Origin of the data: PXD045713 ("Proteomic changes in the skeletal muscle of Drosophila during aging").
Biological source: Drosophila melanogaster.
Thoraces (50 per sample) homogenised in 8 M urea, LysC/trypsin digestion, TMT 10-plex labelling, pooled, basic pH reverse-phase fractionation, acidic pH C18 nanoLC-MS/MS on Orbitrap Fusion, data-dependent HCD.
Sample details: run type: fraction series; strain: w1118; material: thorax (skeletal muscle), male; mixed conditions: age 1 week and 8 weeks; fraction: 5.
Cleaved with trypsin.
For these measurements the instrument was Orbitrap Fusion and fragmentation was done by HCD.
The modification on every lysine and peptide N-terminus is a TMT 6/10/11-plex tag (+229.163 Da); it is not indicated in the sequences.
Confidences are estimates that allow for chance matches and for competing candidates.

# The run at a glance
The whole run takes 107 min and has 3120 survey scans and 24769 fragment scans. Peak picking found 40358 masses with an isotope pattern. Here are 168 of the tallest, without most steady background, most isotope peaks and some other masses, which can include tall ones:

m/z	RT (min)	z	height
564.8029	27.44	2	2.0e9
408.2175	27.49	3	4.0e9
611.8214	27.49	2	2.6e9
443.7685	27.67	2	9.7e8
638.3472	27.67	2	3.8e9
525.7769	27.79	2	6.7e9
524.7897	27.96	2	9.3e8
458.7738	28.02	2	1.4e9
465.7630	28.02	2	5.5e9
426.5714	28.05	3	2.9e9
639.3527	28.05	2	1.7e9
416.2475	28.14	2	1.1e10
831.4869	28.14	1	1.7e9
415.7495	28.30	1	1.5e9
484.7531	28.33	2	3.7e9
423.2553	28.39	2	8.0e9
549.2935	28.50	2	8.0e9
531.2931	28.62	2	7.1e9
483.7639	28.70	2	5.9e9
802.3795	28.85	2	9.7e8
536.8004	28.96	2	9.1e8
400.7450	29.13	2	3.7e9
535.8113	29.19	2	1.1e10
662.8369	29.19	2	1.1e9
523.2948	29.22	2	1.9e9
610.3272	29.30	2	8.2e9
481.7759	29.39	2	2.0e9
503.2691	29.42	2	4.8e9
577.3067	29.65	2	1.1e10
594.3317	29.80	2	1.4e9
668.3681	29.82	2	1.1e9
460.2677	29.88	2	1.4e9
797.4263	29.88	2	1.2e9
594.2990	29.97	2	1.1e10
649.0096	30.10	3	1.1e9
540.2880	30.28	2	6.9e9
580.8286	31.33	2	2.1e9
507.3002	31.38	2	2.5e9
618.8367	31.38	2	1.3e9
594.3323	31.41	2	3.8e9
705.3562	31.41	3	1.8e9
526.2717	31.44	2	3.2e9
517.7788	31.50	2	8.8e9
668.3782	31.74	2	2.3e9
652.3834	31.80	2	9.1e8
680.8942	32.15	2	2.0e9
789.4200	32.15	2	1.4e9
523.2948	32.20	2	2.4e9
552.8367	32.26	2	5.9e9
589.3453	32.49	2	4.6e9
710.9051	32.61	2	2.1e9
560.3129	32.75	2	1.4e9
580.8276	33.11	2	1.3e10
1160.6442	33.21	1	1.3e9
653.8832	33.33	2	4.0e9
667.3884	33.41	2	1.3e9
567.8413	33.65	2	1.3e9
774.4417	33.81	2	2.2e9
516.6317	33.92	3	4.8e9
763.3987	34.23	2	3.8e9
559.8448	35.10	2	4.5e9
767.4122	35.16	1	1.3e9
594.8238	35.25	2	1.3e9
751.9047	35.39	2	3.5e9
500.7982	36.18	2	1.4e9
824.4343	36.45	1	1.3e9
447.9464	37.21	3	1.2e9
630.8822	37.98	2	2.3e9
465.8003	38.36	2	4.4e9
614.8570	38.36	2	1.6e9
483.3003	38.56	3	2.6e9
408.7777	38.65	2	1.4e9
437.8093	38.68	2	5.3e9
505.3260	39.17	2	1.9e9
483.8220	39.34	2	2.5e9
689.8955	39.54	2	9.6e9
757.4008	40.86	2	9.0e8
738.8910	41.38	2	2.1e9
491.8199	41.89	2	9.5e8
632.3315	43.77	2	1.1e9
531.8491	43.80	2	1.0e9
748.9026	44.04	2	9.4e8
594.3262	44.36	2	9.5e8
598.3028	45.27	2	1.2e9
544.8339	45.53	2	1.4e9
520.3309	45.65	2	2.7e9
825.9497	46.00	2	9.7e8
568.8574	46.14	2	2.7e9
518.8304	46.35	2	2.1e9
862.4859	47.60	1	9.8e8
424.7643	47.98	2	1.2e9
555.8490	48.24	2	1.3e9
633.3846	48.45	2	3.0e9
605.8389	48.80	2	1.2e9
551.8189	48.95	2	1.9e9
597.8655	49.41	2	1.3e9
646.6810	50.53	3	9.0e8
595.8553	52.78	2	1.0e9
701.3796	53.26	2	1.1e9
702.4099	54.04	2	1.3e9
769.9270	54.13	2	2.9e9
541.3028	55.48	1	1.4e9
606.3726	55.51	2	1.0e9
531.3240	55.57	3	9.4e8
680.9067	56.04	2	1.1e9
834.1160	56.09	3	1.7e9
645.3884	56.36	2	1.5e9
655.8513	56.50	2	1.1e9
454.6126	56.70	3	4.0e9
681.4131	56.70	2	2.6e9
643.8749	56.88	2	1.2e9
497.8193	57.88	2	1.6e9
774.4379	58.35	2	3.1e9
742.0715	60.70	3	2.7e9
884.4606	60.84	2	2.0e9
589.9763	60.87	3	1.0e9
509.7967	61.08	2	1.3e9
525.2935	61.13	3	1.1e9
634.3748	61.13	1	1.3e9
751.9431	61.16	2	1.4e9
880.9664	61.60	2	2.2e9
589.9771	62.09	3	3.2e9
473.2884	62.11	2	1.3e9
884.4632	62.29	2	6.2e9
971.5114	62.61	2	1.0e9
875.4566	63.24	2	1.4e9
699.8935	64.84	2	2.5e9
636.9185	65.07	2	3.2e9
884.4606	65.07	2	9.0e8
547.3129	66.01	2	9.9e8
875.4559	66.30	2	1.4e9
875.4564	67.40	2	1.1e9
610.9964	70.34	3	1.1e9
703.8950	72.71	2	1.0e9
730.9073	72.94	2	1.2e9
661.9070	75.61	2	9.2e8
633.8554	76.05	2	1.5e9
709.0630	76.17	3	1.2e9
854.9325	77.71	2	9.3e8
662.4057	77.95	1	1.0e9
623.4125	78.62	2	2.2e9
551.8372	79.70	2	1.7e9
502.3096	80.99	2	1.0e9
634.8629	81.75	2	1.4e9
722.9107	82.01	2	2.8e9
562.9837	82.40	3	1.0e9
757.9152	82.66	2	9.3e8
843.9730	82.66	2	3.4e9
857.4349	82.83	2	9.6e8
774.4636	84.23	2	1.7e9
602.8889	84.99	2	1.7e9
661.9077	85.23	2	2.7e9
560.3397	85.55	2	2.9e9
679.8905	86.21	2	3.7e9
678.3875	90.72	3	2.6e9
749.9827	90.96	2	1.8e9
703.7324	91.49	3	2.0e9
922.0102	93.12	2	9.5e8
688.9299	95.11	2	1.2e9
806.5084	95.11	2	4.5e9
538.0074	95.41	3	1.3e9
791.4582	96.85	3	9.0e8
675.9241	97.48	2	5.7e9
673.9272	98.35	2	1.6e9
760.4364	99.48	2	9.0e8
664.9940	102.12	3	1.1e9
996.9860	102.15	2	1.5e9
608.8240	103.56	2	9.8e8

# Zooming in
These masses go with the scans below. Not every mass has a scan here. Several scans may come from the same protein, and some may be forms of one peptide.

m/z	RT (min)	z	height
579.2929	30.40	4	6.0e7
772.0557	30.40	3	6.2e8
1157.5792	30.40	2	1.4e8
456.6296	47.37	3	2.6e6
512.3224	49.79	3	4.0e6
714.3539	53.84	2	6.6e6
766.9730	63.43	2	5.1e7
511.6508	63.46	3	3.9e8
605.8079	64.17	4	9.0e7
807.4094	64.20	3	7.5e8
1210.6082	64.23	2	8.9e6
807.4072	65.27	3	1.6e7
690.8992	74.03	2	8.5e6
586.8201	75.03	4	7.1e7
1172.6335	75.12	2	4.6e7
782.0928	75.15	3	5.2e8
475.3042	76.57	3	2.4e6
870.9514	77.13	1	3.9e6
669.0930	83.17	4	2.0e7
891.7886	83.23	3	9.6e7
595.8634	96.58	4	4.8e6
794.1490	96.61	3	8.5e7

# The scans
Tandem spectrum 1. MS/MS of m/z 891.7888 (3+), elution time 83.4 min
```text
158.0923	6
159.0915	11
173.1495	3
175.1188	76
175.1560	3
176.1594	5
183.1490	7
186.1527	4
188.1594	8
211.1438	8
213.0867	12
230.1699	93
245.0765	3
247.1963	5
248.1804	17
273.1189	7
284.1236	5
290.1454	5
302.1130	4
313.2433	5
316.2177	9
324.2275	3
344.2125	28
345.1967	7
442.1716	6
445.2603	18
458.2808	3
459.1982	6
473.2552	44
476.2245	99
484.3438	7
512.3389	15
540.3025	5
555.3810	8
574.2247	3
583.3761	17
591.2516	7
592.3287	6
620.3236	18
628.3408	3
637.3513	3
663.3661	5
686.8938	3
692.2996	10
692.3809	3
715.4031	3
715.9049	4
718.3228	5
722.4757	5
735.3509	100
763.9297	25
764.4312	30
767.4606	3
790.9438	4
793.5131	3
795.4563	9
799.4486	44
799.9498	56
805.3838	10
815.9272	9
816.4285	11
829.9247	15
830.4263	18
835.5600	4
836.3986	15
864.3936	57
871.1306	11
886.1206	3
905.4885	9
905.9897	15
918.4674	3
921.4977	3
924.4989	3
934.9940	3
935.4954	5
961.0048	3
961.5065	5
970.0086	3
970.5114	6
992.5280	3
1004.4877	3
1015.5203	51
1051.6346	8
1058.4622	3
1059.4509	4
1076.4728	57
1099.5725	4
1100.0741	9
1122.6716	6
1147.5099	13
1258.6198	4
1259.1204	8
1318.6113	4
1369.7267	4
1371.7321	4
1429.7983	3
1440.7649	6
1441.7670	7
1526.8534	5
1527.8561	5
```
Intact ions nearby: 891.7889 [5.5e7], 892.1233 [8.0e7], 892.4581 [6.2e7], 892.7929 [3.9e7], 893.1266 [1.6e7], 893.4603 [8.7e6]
Peptide call: NEFDEPDAPGKPIITDWDR, 0.99
Source protein: Bent, isoform F (bt, D1YSG0)
Annotation: y1 = 175.12, y2 = 290.15, y3 = 476.22, y4 = 591.25, y5 = 692.30, y6 = 805.38, y7 = 918.47, y8 = 1015.52, y9++ = 686.89, y10 = 1429.80, y10++ = 715.40, y11 = 1526.85, y11++ = 763.93, y12++ = 799.45, y14++ = 905.49, y15++ = 970.01, b1 = 344.21, b2 = 473.26, b3 = 620.32, b4 = 735.35, b5 = 864.39, b7 = 1076.47, b8 = 1147.51, b11++ = 829.92, b13++ = 934.99, b16++ = 1099.57, y1-NH3 = 158.09, y2-NH3 = 273.12, y3-NH3 = 459.20, y4-NH3 = 574.22, y15-H2O++ = 961.00, b4-NH3 = 718.32, b7-H2O = 1058.46, b7-NH3 = 1059.45, a1 = 316.22, a2 = 445.26, a3 = 592.33, a5 = 836.40, precursor-NH3+++ = 886.12, internal PI-CO = 183.15, internal PI = 211.14, internal PD = 213.09, internal DE = 245.08, internal PDA = 284.12, internal DW = 302.11, internal PII = 324.23, internal PGK = 512.34, internal PIITD = 540.30, internal APGK = 583.38, internal PGKPI = 722.48, internal PDAPGK = 795.46, internal PGKPII = 835.56, W immonium = 159.09, intact tag = 230.17, y10++ isotope = 715.90, y11++ isotope = 764.43, y12++ isotope = 799.95, b11++ isotope = 830.43, y14++ isotope = 905.99, b13++ isotope = 935.50, y15-H2O++ isotope = 961.51, y15++ isotope = 970.51, b16++ isotope = 1100.07, y11 isotope = 1527.86

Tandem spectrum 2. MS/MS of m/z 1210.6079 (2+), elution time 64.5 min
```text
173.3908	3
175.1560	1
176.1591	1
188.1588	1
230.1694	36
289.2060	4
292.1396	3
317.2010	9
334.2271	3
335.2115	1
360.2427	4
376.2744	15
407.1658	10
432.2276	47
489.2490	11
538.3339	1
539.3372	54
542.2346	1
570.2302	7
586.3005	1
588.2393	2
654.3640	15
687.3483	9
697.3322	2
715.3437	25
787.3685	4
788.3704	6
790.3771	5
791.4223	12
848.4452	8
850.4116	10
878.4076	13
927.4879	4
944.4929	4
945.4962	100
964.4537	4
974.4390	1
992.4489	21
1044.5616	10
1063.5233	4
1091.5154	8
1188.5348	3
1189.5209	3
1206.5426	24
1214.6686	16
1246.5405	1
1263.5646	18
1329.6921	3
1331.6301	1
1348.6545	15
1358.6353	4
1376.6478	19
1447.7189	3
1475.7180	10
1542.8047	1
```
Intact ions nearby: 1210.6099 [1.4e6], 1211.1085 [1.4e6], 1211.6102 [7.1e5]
Peptide call: SDGPEYNVDGLVPGHDYK, 0.99
Source protein: Bent, isoform F (bt, D1YSG0)
Annotation: y1 = 376.27, y2 = 539.34, y3 = 654.36, y4 = 791.42, y5 = 848.45, y6 = 945.50, y7 = 1044.56, y9 = 1214.67, y10 = 1329.69, y12 = 1542.80, b1 = 317.20, b2 = 432.23, b3 = 489.25, b4 = 586.30, b5 = 715.34, b6 = 878.41, b7 = 992.45, b8 = 1091.52, b9 = 1206.54, b10 = 1263.56, b11 = 1376.65, b12 = 1475.72, y6-H2O = 927.49, b5-H2O = 697.33, b7-H2O = 974.44, b9-H2O = 1188.53, b9-NH3 = 1189.52, b10-NH3 = 1246.54, b11-H2O = 1358.64, a1 = 289.21, a5 = 687.35, a6 = 850.41, a7 = 964.45, a8 = 1063.52, a11 = 1348.65, a12 = 1447.72, internal PGH = 292.14, internal PGHD = 407.17, internal PGHDY = 570.23, intact tag = 230.17

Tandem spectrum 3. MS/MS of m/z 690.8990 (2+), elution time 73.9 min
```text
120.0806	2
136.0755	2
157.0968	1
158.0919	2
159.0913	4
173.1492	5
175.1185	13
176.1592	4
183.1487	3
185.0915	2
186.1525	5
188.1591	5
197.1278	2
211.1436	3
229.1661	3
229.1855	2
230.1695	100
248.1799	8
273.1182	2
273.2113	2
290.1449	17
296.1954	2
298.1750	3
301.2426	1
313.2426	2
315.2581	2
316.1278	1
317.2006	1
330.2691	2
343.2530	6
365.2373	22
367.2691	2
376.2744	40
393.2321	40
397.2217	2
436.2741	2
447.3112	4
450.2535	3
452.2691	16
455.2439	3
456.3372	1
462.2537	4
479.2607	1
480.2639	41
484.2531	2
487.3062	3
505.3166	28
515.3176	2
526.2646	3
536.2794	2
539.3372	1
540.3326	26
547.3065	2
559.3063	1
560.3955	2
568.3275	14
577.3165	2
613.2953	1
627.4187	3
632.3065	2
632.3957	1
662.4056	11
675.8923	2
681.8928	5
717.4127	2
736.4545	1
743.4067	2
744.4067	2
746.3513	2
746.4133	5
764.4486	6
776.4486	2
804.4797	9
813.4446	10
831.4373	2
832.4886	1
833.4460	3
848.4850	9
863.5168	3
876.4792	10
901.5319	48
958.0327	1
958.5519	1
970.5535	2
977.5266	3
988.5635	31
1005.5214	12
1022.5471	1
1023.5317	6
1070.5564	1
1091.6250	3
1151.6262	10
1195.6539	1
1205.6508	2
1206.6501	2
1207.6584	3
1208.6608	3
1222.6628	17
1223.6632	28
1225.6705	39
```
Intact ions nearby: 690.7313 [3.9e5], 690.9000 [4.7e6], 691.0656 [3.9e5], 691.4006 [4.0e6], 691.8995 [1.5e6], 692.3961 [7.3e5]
Peptide call: YSPLWEK, 0.90
Source protein: Bent, isoform F (bt, D1YSG0)
Annotation: y1 = 376.27, y2 = 505.32, y4 = 804.48, y5 = 901.53, y6 = 988.56, b1 = 393.23, b2 = 480.26, b3 = 577.32, b5 = 876.48, b6 = 1005.52, y2-H2O = 487.31, y6-H2O = 970.55, b2-H2O = 462.25, b3-H2O = 559.31, a1 = 365.24, a2 = 452.27, a5 = 848.49, a6 = 977.53, precursor-H2O++ = 681.89, internal SP-CO = 157.10, internal PL-CO = 183.15, internal SP = 185.09, internal PL = 211.14, internal SPL = 298.18, internal WE = 316.13, internal PLW = 397.22, internal SPLW = 484.25, internal PLWE = 526.26, Y immonium = 136.08, W immonium = 159.09, intact tag = 230.17

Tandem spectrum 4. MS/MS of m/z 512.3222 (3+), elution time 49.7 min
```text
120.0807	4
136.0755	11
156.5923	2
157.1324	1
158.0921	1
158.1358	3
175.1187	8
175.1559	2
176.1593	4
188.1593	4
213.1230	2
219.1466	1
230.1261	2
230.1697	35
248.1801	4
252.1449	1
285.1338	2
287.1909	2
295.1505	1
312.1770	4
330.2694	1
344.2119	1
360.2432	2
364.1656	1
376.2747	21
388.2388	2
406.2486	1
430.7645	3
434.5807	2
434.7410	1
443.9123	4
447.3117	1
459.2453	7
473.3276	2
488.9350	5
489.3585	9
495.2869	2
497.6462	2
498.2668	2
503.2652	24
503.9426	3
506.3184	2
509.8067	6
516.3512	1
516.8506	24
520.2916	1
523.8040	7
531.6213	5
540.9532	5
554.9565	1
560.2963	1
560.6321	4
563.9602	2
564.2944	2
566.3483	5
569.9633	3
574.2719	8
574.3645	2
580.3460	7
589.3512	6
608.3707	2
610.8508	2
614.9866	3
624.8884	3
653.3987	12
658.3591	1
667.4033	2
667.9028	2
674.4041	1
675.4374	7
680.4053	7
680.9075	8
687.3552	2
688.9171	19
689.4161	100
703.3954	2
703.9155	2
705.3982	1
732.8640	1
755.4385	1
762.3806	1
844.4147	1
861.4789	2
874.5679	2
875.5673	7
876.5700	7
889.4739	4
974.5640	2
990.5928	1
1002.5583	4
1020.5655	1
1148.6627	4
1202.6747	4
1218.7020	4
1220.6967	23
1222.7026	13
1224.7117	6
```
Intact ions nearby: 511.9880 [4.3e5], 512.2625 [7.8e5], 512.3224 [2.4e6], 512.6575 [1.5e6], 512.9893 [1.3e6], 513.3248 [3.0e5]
Peptide call: GTDKWIK, 0.99
Source protein: Bent, isoform F (bt, D1YSG0)
Annotation: y1 = 376.27, y2 = 489.36, y3 = 675.44, y4++ = 516.85, y5++ = 574.36, y6++ = 624.89, b1 = 287.19, b2 = 388.24, b3 = 503.27, b4++ = 430.76, b5++ = 523.80, b6++ = 580.35, a2 = 360.24, precursor-H2O+++ = 506.32, intact tag = 230.17

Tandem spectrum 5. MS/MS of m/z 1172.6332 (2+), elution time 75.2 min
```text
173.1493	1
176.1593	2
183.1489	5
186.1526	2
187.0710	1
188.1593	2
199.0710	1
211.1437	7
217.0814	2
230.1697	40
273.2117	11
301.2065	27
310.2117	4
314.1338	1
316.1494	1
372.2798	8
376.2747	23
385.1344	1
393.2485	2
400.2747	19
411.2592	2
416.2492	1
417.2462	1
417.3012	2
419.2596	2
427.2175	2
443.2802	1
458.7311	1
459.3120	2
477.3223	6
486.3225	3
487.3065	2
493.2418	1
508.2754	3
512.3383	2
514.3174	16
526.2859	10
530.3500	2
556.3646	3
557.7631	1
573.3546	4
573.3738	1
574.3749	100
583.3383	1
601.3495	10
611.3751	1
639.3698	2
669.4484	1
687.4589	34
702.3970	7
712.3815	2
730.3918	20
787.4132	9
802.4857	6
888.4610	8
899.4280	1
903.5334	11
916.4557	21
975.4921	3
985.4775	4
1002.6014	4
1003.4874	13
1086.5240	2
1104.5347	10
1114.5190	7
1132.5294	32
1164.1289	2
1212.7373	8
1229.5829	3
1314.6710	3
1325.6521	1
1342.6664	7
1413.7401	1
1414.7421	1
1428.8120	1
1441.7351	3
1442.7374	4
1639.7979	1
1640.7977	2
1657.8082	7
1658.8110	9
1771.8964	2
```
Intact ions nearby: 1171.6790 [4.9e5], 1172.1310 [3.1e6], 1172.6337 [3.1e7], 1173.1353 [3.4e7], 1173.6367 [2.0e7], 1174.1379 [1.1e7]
Peptide call: AVNSEGESEPLVTDIPTK, 0.99
Source protein: Bent, isoform F (bt, D1YSG0)
Annotation: y1 = 376.27, y2 = 477.32, y3 = 574.37, y4 = 687.46, y5 = 802.49, y6 = 903.53, y7 = 1002.60, y9 = 1212.74, y11 = 1428.81, b1 = 301.21, b2 = 400.27, b3 = 514.32, b4 = 601.35, b5 = 730.39, b6 = 787.41, b7 = 916.46, b8 = 1003.49, b9 = 1132.53, b10 = 1229.58, b11 = 1342.67, b12 = 1441.74, b14 = 1657.81, y2-H2O = 459.31, y3-H2O = 556.36, y4-H2O = 669.45, b4-H2O = 583.34, b5-H2O = 712.38, b7-NH3 = 899.43, b8-H2O = 985.48, b9-H2O = 1114.52, b14-H2O = 1639.80, a1 = 273.21, a2 = 372.28, a3 = 486.32, a4 = 573.35, a5 = 702.40, a7 = 888.46, a8 = 975.49, a9 = 1104.53, a11 = 1314.67, a12 = 1413.74, precursor-NH3++ = 1164.13, internal PL-CO = 183.15, internal EG = 187.07, internal SE-H2O = 199.07, internal PL = 211.14, internal SE = 217.08, internal PLV = 310.21, internal SEP = 314.13, internal VTD = 316.15, internal PLVT = 411.26, internal SEPL = 427.22, internal PLVTD = 526.29, internal PLVTDI = 639.37, intact tag = 230.17, a12 isotope = 1414.74, b12 isotope = 1442.74, b14-H2O isotope = 1640.80, b14 isotope = 1658.81

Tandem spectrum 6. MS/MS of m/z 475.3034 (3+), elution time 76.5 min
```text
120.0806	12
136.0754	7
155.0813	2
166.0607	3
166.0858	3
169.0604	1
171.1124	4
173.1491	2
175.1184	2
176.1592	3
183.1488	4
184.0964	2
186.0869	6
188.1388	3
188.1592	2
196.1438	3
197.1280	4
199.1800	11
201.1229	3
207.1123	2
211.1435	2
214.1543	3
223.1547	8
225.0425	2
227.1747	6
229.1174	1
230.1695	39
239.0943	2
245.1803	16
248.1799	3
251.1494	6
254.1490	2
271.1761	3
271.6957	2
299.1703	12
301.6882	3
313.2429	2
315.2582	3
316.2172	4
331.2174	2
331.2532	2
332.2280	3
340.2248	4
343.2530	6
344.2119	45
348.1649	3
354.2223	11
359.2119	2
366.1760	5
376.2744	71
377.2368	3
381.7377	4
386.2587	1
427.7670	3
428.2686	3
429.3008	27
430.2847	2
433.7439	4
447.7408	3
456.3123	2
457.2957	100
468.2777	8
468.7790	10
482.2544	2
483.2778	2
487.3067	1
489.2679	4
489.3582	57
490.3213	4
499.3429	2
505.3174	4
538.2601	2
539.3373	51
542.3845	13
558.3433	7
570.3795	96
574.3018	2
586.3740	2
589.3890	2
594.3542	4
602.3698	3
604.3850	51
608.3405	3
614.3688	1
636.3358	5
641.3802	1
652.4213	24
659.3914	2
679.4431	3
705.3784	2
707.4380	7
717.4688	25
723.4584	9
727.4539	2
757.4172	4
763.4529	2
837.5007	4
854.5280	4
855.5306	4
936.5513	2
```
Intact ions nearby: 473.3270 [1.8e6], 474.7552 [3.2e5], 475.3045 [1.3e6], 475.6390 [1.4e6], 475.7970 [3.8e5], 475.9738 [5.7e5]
Peptide call: NIIHLDIK, 0.85; alternatively NLIHLDIK, 0.10
Mass alone cannot separate the I and L versions.
Source protein: Bent, isoform F (bt, D1YSG0)
Annotation, assuming the first: y1 = 376.27, y2 = 489.36, y2++ = 245.18, y3 = 604.39, y4 = 717.47, y5 = 854.53, y5++ = 427.77, b1 = 344.21, b2 = 457.30, b3 = 570.38, b4 = 707.44, b4++ = 354.22, b6++ = 468.28, y3-H2O = 586.37, y5-NH3 = 837.50, a1 = 316.22, a2 = 429.30, a3 = 542.38, a4 = 679.44, internal II-CO = 199.18, internal LD-CO = 201.12, internal IH-CO = 223.15, internal II = 227.17, internal LD = 229.12, internal IH = 251.15, internal HLD = 366.18, intact tag = 230.17, y5 isotope = 855.53

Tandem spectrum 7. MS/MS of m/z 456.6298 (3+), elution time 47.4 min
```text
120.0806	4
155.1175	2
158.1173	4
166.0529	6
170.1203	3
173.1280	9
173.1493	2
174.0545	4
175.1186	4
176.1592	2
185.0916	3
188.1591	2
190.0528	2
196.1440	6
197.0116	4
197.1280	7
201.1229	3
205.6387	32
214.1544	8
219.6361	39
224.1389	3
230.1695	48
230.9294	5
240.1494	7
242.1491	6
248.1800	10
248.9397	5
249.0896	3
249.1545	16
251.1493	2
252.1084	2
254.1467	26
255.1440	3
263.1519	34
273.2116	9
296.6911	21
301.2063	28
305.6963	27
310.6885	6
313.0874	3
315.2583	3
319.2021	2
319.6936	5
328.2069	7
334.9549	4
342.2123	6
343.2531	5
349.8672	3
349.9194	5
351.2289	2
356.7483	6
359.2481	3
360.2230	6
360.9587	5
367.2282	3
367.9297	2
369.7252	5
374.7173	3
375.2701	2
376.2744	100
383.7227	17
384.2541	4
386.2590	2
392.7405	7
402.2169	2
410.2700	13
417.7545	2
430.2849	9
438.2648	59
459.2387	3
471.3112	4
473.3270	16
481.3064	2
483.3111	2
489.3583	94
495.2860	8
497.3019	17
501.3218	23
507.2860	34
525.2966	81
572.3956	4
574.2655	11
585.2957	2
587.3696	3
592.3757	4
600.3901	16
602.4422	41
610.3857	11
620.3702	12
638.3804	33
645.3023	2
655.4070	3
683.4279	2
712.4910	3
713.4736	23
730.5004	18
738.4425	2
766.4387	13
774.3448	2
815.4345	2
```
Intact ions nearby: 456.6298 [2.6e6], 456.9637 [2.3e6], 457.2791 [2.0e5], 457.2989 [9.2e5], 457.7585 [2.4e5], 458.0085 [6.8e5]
Peptide call: AHSIQIIK, 0.99
Source protein: Large ribosomal subunit protein eL20 (RpL18A, P41093)
Annotation: y1 = 376.27, y2 = 489.36, y3 = 602.44, y4 = 730.50, b1 = 301.21, b2 = 438.26, b2++ = 219.64, b3 = 525.30, b3++ = 263.15, b4 = 638.38, b4++ = 319.69, b5 = 766.44, b5++ = 383.72, y1-NH3 = 359.25, y4-H2O = 712.49, y4-NH3 = 713.47, b3-H2O = 507.29, b3-H2O++ = 254.15, b4-H2O = 620.37, b4-H2O++ = 310.69, b5-H2O++ = 374.72, a1 = 273.21, a2 = 410.27, a3 = 497.30, a4 = 610.39, a5 = 738.44, internal SI-CO = 173.13, internal SI = 201.12, internal IQ-CO = 214.15, internal IQ = 242.15, intact tag = 230.17

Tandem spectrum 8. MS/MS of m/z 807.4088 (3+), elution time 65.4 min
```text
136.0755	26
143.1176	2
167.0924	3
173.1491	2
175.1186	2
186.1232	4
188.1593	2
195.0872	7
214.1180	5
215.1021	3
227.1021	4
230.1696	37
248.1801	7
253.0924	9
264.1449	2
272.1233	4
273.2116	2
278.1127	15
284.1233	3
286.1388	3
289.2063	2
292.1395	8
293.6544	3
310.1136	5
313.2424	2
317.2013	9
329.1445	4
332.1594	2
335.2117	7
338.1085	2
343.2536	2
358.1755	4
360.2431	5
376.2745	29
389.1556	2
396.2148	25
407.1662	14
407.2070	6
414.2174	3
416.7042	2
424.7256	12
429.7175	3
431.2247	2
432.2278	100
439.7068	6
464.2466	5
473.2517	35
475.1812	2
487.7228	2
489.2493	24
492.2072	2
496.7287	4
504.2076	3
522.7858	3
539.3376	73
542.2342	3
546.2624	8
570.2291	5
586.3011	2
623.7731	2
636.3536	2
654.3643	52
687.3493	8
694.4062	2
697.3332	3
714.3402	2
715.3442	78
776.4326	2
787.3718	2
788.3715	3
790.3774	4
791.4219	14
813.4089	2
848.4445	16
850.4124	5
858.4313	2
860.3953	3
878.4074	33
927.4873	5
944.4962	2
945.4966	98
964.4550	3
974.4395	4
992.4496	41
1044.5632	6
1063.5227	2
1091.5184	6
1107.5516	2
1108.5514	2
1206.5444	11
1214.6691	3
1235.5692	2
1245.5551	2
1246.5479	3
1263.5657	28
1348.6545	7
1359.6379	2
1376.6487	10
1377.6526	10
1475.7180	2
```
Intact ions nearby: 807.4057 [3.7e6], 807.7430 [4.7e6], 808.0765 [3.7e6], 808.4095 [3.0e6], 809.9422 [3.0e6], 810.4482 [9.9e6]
Same neutral mass as scan 2, in a different charge state. Shared peaks include that scan's y1, y2, y3, y4, y5, y6, y7 and y9.
Peptide call: SDGPEYNVDGLVPGHDYK, 0.99
Source protein: Bent, isoform F (bt, D1YSG0)
Annotation: y1 = 376.27, y2 = 539.34, y3 = 654.36, y4 = 791.42, y4++ = 396.21, y5 = 848.44, y5++ = 424.73, y6 = 945.50, y6++ = 473.25, y7 = 1044.56, y7++ = 522.79, y9 = 1214.67, b1 = 317.20, b2 = 432.23, b3 = 489.25, b4 = 586.30, b5 = 715.34, b6 = 878.41, b7 = 992.45, b8 = 1091.52, b9 = 1206.54, b10 = 1263.57, b11 = 1376.65, b12 = 1475.72, y3-H2O = 636.35, y6-H2O = 927.49, y6-H2O++ = 464.25, b2-H2O = 414.22, b5-H2O = 697.33, b6-H2O = 860.40, b7-H2O = 974.44, b10-H2O = 1245.56, b10-NH3 = 1246.55, a1 = 289.21, a5 = 687.35, a6 = 850.41, a7 = 964.46, a8 = 1063.52, a10 = 1235.57, a11 = 1348.65, internal GH-CO = 167.09, internal NV-CO = 186.12, internal GH = 195.09, internal NV = 214.12, internal VD = 215.10, internal PE = 227.10, internal HD = 253.09, internal VDG = 272.12, internal YN = 278.11, internal GPE = 284.12, internal DGL = 286.14, internal PGH = 292.14, internal GHD = 310.11, internal NVD = 329.14, internal PGHD = 407.17, internal YNVD = 492.21, internal PEYN = 504.21, internal PGHDY = 570.23, Y immonium = 136.08, intact tag = 230.17, b11 isotope = 1377.65

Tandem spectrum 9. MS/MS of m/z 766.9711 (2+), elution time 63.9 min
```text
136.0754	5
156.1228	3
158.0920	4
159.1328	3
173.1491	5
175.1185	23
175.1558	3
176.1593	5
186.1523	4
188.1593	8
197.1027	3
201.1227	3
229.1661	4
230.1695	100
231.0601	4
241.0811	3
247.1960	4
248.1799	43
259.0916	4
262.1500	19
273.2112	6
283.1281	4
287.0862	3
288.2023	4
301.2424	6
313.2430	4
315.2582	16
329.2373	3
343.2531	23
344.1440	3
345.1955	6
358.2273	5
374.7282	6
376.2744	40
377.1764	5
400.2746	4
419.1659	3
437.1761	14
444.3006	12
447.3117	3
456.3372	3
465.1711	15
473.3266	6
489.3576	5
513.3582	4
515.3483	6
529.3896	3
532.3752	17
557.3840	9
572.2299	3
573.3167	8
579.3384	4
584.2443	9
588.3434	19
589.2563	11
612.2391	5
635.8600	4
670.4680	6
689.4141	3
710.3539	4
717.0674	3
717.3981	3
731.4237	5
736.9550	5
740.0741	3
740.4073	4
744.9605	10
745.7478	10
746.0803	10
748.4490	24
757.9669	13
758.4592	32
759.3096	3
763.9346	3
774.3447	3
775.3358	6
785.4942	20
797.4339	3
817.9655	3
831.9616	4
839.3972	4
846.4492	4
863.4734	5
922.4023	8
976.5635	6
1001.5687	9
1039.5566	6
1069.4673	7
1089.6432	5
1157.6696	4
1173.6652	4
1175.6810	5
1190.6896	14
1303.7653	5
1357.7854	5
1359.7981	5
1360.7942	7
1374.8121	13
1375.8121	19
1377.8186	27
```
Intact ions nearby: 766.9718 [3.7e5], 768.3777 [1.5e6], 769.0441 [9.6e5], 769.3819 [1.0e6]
Peptide call: LTLLDTDRK, 0.99
Source protein: Bent, isoform F (bt, D1YSG0)
Annotation: y1 = 376.27, y2 = 532.38, y4 = 748.45, y4++ = 374.73, y5 = 863.47, y6 = 976.56, y7 = 1089.64, y8 = 1190.69, b1 = 343.25, b2 = 444.30, b3 = 557.38, b4 = 670.47, b5 = 785.49, b7 = 1001.57, b8 = 1157.67, b8++ = 579.34, y2-NH3 = 515.35, y4-NH3 = 731.42, y5-NH3 = 846.45, y8-NH3 = 1173.67, a1 = 315.26, a3 = 529.39, precursor-H2O++ = 757.97, precursor-NH3++ = 758.46, intact tag = 230.17

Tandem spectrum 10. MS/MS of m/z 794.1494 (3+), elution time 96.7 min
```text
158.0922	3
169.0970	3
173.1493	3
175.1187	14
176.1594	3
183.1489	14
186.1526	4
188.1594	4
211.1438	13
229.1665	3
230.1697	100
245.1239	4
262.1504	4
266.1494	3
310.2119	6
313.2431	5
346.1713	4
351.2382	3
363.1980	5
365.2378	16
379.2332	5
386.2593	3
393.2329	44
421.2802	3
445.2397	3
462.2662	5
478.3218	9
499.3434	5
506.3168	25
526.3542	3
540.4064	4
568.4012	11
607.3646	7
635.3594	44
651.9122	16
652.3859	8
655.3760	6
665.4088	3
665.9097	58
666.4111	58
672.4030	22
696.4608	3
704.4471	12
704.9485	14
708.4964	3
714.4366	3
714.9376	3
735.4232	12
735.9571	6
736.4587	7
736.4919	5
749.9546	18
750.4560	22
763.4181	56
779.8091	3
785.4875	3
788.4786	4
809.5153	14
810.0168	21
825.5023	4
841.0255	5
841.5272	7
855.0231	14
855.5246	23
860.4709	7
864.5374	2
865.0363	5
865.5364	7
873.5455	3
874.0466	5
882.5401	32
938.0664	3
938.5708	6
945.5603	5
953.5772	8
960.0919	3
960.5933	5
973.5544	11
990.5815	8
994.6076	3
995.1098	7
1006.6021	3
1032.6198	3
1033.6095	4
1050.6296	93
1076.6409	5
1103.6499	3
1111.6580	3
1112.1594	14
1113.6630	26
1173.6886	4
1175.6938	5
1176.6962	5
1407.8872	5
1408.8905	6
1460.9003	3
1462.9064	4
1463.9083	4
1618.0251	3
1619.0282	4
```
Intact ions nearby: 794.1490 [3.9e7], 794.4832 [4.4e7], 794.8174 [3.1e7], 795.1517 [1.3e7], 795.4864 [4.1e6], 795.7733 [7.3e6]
Peptide call: YIEQPIKPAPLPIVTSR, 0.99
Source protein: Bent, isoform F (bt, D1YSG0)
Annotation: y1 = 175.12, y2 = 262.15, y3 = 363.20, y4 = 462.27, y6 = 672.40, y7 = 785.49, y8 = 882.54, y9 = 953.58, y10 = 1050.63, y11 = 1407.89, y11++ = 704.45, y13 = 1618.03, y13++ = 809.52, y14++ = 873.55, y15++ = 938.07, y16++ = 994.61, b1 = 393.23, b2 = 506.32, b3 = 635.36, b4 = 763.42, b5 = 860.47, b6 = 973.55, b7++ = 665.91, b8++ = 714.44, b9++ = 749.95, b11++ = 855.02, b13++ = 960.09, y1-NH3 = 158.09, y2-NH3 = 245.12, y3-NH3 = 346.17, y4-NH3 = 445.24, y6-NH3 = 655.38, y8-H2O = 864.54, y10-H2O = 1032.62, y10-NH3 = 1033.61, y14-NH3++ = 865.04, a1 = 365.24, a2 = 478.32, a3 = 607.36, a4 = 735.42, a6 = 945.56, precursor-NH3+++ = 788.48, internal PA = 169.10, internal PI-CO = 183.15, internal PI = 211.14, internal PAP = 266.15, internal PIV = 310.21, internal PAPL = 379.23, internal PLPI = 421.28, internal KPA = 526.35, internal PIK = 568.40, internal QPIK = 696.46, internal PIKPA = 736.49, intact tag = 230.17, b7++ isotope = 666.41, y11++ isotope = 704.95, b8++ isotope = 714.94, b9++ isotope = 750.46, y13++ isotope = 810.02, b11++ isotope = 855.52, y14-NH3++ isotope = 865.54, y14++ isotope = 874.05, y15++ isotope = 938.57, b13++ isotope = 960.59, y11 isotope = 1408.89, y13 isotope = 1619.03

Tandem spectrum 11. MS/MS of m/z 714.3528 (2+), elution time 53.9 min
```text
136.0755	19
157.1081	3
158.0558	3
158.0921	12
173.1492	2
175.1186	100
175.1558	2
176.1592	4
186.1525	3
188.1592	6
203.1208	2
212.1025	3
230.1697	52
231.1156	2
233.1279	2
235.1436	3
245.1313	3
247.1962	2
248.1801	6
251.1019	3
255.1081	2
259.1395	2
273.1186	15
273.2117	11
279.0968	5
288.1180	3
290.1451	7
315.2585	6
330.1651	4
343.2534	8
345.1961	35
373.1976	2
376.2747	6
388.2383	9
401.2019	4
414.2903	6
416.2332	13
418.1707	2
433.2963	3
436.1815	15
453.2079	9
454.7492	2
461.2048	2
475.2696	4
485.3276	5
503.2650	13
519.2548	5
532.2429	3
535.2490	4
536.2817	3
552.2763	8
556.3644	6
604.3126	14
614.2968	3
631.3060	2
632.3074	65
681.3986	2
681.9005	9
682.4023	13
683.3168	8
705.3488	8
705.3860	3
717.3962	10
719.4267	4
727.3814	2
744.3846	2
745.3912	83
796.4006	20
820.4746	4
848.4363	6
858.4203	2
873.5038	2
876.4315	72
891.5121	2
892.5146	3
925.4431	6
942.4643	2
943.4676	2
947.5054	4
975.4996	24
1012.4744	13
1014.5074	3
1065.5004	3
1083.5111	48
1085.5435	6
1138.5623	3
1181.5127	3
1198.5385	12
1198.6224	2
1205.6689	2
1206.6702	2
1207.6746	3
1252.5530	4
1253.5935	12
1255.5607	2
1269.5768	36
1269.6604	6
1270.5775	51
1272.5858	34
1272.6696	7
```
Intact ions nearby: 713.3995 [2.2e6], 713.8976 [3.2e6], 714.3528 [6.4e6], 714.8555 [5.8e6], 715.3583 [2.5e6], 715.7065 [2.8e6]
Peptide call: DASELMVYDR, 0.99
Source protein: Phytanoyl-CoA dioxygenase domain containing 1 (Phyhd1, Q9VGY8)
Annotation: y1 = 175.12, y2 = 290.15, y3 = 453.21, y4 = 552.28, y5 = 683.32, y6 = 796.40, y7 = 925.44, y8 = 1012.47, y9 = 1083.51, b1 = 345.20, b2 = 416.23, b3 = 503.27, b4 = 632.31, b5 = 745.39, b6 = 876.43, b7 = 975.50, b8 = 1138.56, b9 = 1253.59, y1-H2O = 157.11, y1-NH3 = 158.09, y2-NH3 = 273.12, y3-NH3 = 436.18, y4-NH3 = 535.25, y9-H2O = 1065.50, b4-H2O = 614.30, b5-H2O = 727.38, b6-H2O = 858.42, a2 = 388.24, a3 = 475.27, a4 = 604.31, a5 = 717.40, a6 = 848.44, a7 = 947.51, precursor-H2O++ = 705.35, internal MV-CO = 203.12, internal MV = 231.12, internal LM = 245.13, internal YD-CO = 251.10, internal YD = 279.10, internal ASE = 288.12, internal SEL = 330.17, internal ASEL = 401.20, internal SELM = 461.20, Y immonium = 136.08, intact tag = 230.17

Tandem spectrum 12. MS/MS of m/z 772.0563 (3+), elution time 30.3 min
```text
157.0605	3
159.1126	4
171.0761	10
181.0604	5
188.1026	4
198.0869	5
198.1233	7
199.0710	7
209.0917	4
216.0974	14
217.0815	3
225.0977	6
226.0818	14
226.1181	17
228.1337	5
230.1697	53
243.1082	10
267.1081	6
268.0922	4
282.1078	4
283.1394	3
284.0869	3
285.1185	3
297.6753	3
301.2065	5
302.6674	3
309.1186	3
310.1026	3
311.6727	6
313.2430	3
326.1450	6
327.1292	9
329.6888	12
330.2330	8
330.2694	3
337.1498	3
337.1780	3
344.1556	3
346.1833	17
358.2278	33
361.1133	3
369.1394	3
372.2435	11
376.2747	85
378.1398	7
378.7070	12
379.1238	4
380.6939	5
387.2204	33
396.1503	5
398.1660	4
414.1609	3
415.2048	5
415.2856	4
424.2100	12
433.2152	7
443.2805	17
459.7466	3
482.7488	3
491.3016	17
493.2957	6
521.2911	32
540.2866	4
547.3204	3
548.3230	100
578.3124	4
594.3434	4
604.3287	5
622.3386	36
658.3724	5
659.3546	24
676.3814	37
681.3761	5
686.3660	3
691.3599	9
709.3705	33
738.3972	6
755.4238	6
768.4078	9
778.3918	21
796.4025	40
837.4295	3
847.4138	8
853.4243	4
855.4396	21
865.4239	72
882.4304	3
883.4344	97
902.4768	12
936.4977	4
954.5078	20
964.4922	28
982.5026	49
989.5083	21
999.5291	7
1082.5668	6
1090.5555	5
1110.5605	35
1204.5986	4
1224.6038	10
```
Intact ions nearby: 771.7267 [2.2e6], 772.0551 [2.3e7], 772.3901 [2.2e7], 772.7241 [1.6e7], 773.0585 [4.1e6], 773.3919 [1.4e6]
Peptide call: QYTSSSVQNTSEPQGDK, 0.99
Source protein: Bent, isoform F (bt, D1YSG0)
Annotation: y1 = 376.27, y2 = 491.30, y3 = 548.32, y4 = 676.38, y5++ = 387.22, y6 = 902.48, y7 = 989.51, y8 = 1090.56, y9 = 1204.60, b1 = 358.23, b2 = 521.29, b3 = 622.34, b4 = 709.37, b5 = 796.40, b6 = 883.43, b7 = 982.50, b8 = 1110.56, b9 = 1224.60, y4-H2O = 658.37, y4-NH3 = 659.35, y4-H2O++ = 329.69, y5-H2O = 755.42, y5-NH3++ = 378.71, b3-H2O = 604.33, b4-H2O = 691.36, b5-H2O = 778.39, b6-H2O = 865.42, b7-H2O = 964.49, a1 = 330.23, a2 = 493.30, a3 = 594.34, a4 = 681.38, a5 = 768.41, a6 = 855.44, a7 = 954.51, a8 = 1082.57, internal NT-CO = 188.10, internal NT-H2O = 198.09, internal PQ-CO = 198.12, internal SE-H2O = 199.07, internal NT = 216.10, internal SE = 217.08, internal PQ = 226.12, internal VQ = 228.13, internal QN = 243.11, internal PQG = 283.14, internal QNT-H2O = 326.15, internal QNT = 344.16, internal PQGD = 398.17, intact tag = 230.17

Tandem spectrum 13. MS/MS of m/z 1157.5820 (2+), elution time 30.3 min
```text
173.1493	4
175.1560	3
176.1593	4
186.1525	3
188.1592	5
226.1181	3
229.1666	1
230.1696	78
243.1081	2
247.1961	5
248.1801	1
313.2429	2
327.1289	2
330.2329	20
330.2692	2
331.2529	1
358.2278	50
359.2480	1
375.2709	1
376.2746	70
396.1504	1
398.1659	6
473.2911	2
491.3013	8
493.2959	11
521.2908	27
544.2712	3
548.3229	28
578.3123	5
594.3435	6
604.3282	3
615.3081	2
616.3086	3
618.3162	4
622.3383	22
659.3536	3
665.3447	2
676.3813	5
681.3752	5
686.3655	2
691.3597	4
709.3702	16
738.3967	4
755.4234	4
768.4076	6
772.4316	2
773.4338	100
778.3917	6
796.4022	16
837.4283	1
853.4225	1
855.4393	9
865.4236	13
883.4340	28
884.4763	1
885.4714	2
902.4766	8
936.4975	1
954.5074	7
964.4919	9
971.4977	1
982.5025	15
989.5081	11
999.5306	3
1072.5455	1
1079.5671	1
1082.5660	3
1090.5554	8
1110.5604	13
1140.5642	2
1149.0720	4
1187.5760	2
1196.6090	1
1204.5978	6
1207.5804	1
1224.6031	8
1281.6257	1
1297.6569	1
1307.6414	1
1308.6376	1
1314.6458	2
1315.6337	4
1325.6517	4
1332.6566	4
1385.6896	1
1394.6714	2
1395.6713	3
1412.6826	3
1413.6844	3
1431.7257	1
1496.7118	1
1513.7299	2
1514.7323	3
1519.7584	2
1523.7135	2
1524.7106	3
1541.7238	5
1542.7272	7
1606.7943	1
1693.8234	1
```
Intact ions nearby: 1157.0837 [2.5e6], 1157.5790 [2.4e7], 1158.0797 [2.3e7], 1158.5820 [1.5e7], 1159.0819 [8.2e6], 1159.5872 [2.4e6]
The same neutral mass as scan 12, in a different charge state and at about the same time. Recurring here: scan 12's y1, y2, y3, y4, y6, y7, y8 and y9.
Peptide call: QYTSSSVQNTSEPQGDK, 0.99
Source protein: Bent, isoform F (bt, D1YSG0)
Annotation: y1 = 376.27, y2 = 491.30, y3 = 548.32, y4 = 676.38, y5 = 773.43, y6 = 902.48, y7 = 989.51, y8 = 1090.56, y9 = 1204.60, y10 = 1332.66, y11 = 1431.73, b1 = 358.23, b2 = 521.29, b3 = 622.34, b4 = 709.37, b5 = 796.40, b6 = 883.43, b7 = 982.50, b8 = 1110.56, b9 = 1224.60, b10 = 1325.65, b11 = 1412.68, b12 = 1541.72, y1-NH3 = 359.25, y2-H2O = 473.29, y4-NH3 = 659.35, y5-H2O = 755.42, y7-H2O = 971.50, y8-H2O = 1072.55, y9-NH3 = 1187.58, y10-H2O = 1314.65, y10-NH3 = 1315.63, b3-H2O = 604.33, b4-H2O = 691.36, b5-H2O = 778.39, b6-H2O = 865.42, b7-H2O = 964.49, b9-NH3 = 1207.58, b10-H2O = 1307.64, b11-H2O = 1394.67, b12-H2O = 1523.71, b12-NH3 = 1524.71, a1 = 330.23, a2 = 493.30, a3 = 594.34, a4 = 681.38, a5 = 768.41, a6 = 855.44, a7 = 954.51, a8 = 1082.57, a9 = 1196.61, a10 = 1297.66, a12 = 1513.73, precursor-NH3++ = 1149.07, internal PQ = 226.12, internal QN = 243.11, internal PQGD = 398.17, intact tag = 230.17, b10-H2O isotope = 1308.64, b11-H2O isotope = 1395.67, b11 isotope = 1413.68, a12 isotope = 1514.73, b12 isotope = 1542.73

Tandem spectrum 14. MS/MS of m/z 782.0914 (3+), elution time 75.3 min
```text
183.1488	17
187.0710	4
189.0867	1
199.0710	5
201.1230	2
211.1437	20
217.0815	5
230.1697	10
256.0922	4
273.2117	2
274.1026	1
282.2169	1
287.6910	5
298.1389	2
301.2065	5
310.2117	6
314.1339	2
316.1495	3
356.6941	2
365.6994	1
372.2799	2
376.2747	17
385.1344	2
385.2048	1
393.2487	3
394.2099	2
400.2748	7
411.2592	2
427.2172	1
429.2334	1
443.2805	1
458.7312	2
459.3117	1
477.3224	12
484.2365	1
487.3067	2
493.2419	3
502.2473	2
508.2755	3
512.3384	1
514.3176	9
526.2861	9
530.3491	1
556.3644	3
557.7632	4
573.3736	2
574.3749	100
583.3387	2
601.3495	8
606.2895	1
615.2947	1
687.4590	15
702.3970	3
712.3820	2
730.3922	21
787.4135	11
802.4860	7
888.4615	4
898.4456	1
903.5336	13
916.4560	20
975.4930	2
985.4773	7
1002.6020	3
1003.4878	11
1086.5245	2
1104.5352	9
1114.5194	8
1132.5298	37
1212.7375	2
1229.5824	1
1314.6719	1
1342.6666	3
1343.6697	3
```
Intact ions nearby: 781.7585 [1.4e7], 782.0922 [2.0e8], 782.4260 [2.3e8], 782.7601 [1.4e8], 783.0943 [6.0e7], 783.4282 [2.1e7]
Same neutral mass as scan 5, in a different charge state and at about the same time. Shared peaks include scan 5's y1, y2, y3, y4, y5, y6, y7 and y9.
Peptide call: AVNSEGESEPLVTDIPTK, 0.99
Source protein: Bent, isoform F (bt, D1YSG0)
Annotation: y1 = 376.27, y2 = 477.32, y3 = 574.37, y3++ = 287.69, y4 = 687.46, y5 = 802.49, y6 = 903.53, y7 = 1002.60, y9 = 1212.74, b1 = 301.21, b2 = 400.27, b3 = 514.32, b4 = 601.35, b5 = 730.39, b6 = 787.41, b7 = 916.46, b8 = 1003.49, b9 = 1132.53, b10 = 1229.58, b11 = 1342.67, y2-H2O = 459.31, y3-H2O = 556.36, b4-H2O = 583.34, b5-H2O = 712.38, b7-H2O = 898.45, b8-H2O = 985.48, b9-H2O = 1114.52, a1 = 273.21, a2 = 372.28, a5 = 702.40, a7 = 888.46, a8 = 975.49, a9 = 1104.54, a11 = 1314.67, internal PL-CO = 183.15, internal EG = 187.07, internal SE-CO = 189.09, internal SE-H2O = 199.07, internal VT = 201.12, internal PL = 211.14, internal SE = 217.08, internal SEG-H2O = 256.09, internal SEG = 274.10, internal VTD-H2O = 298.14, internal PLV = 310.21, internal SEP = 314.13, internal VTD = 316.15, internal PLVT = 411.26, internal SEPL = 427.22, internal LVTD = 429.23, internal PLVTD = 526.29, intact tag = 230.17, b11 isotope = 1343.67

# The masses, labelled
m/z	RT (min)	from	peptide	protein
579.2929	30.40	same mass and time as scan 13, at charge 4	QYTSSSVQNTSEPQGDK	Bent, isoform F (D1YSG0)
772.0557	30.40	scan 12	QYTSSSVQNTSEPQGDK	Bent, isoform F (D1YSG0)
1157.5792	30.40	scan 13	QYTSSSVQNTSEPQGDK	Bent, isoform F (D1YSG0)
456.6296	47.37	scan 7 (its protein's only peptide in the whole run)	AHSIQIIK	RpL18A (rests on one peptide)
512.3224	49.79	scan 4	GTDKWIK	Bent, isoform F (D1YSG0)
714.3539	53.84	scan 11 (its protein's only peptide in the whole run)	DASELMVYDR	Phyhd1 (rests on one peptide)
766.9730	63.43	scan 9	LTLLDTDRK	Bent, isoform F (D1YSG0)
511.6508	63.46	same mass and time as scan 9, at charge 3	LTLLDTDRK	Bent, isoform F (D1YSG0)
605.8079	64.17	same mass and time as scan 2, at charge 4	SDGPEYNVDGLVPGHDYK	Bent, isoform F (D1YSG0)
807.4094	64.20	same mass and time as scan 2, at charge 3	SDGPEYNVDGLVPGHDYK	Bent, isoform F (D1YSG0)
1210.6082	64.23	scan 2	SDGPEYNVDGLVPGHDYK	Bent, isoform F (D1YSG0)
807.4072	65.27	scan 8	SDGPEYNVDGLVPGHDYK	Bent, isoform F (D1YSG0)
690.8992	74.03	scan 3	YSPLWEK	Bent, isoform F (D1YSG0)
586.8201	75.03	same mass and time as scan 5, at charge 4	AVNSEGESEPLVTDIPTK	Bent, isoform F (D1YSG0)
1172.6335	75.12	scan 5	AVNSEGESEPLVTDIPTK	Bent, isoform F (D1YSG0)
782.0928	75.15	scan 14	AVNSEGESEPLVTDIPTK	Bent, isoform F (D1YSG0)
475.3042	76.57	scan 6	NIIHLDIK	Bent, isoform F (D1YSG0)
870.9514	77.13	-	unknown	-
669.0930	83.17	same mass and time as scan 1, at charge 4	NEFDEPDAPGKPIITDWDR	Bent, isoform F (D1YSG0)
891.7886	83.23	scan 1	NEFDEPDAPGKPIITDWDR	Bent, isoform F (D1YSG0)
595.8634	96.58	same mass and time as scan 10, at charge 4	YIEQPIKPAPLPIVTSR	Bent, isoform F (D1YSG0)
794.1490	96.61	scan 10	YIEQPIKPAPLPIVTSR	Bent, isoform F (D1YSG0)

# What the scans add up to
- Scans 1, 2, 3, 4, 5, 6, 8, 9, 10, 12, 13 and 14: 9 peptides of Bent, isoform F (bt, D1YSG0). These scans cover residues 3260-3268, 3964-3981, 4327-4333, 4537-4554, 4626-4632, 5759-5777, 8105-8112 and 8549-8582 of its 8933 residues.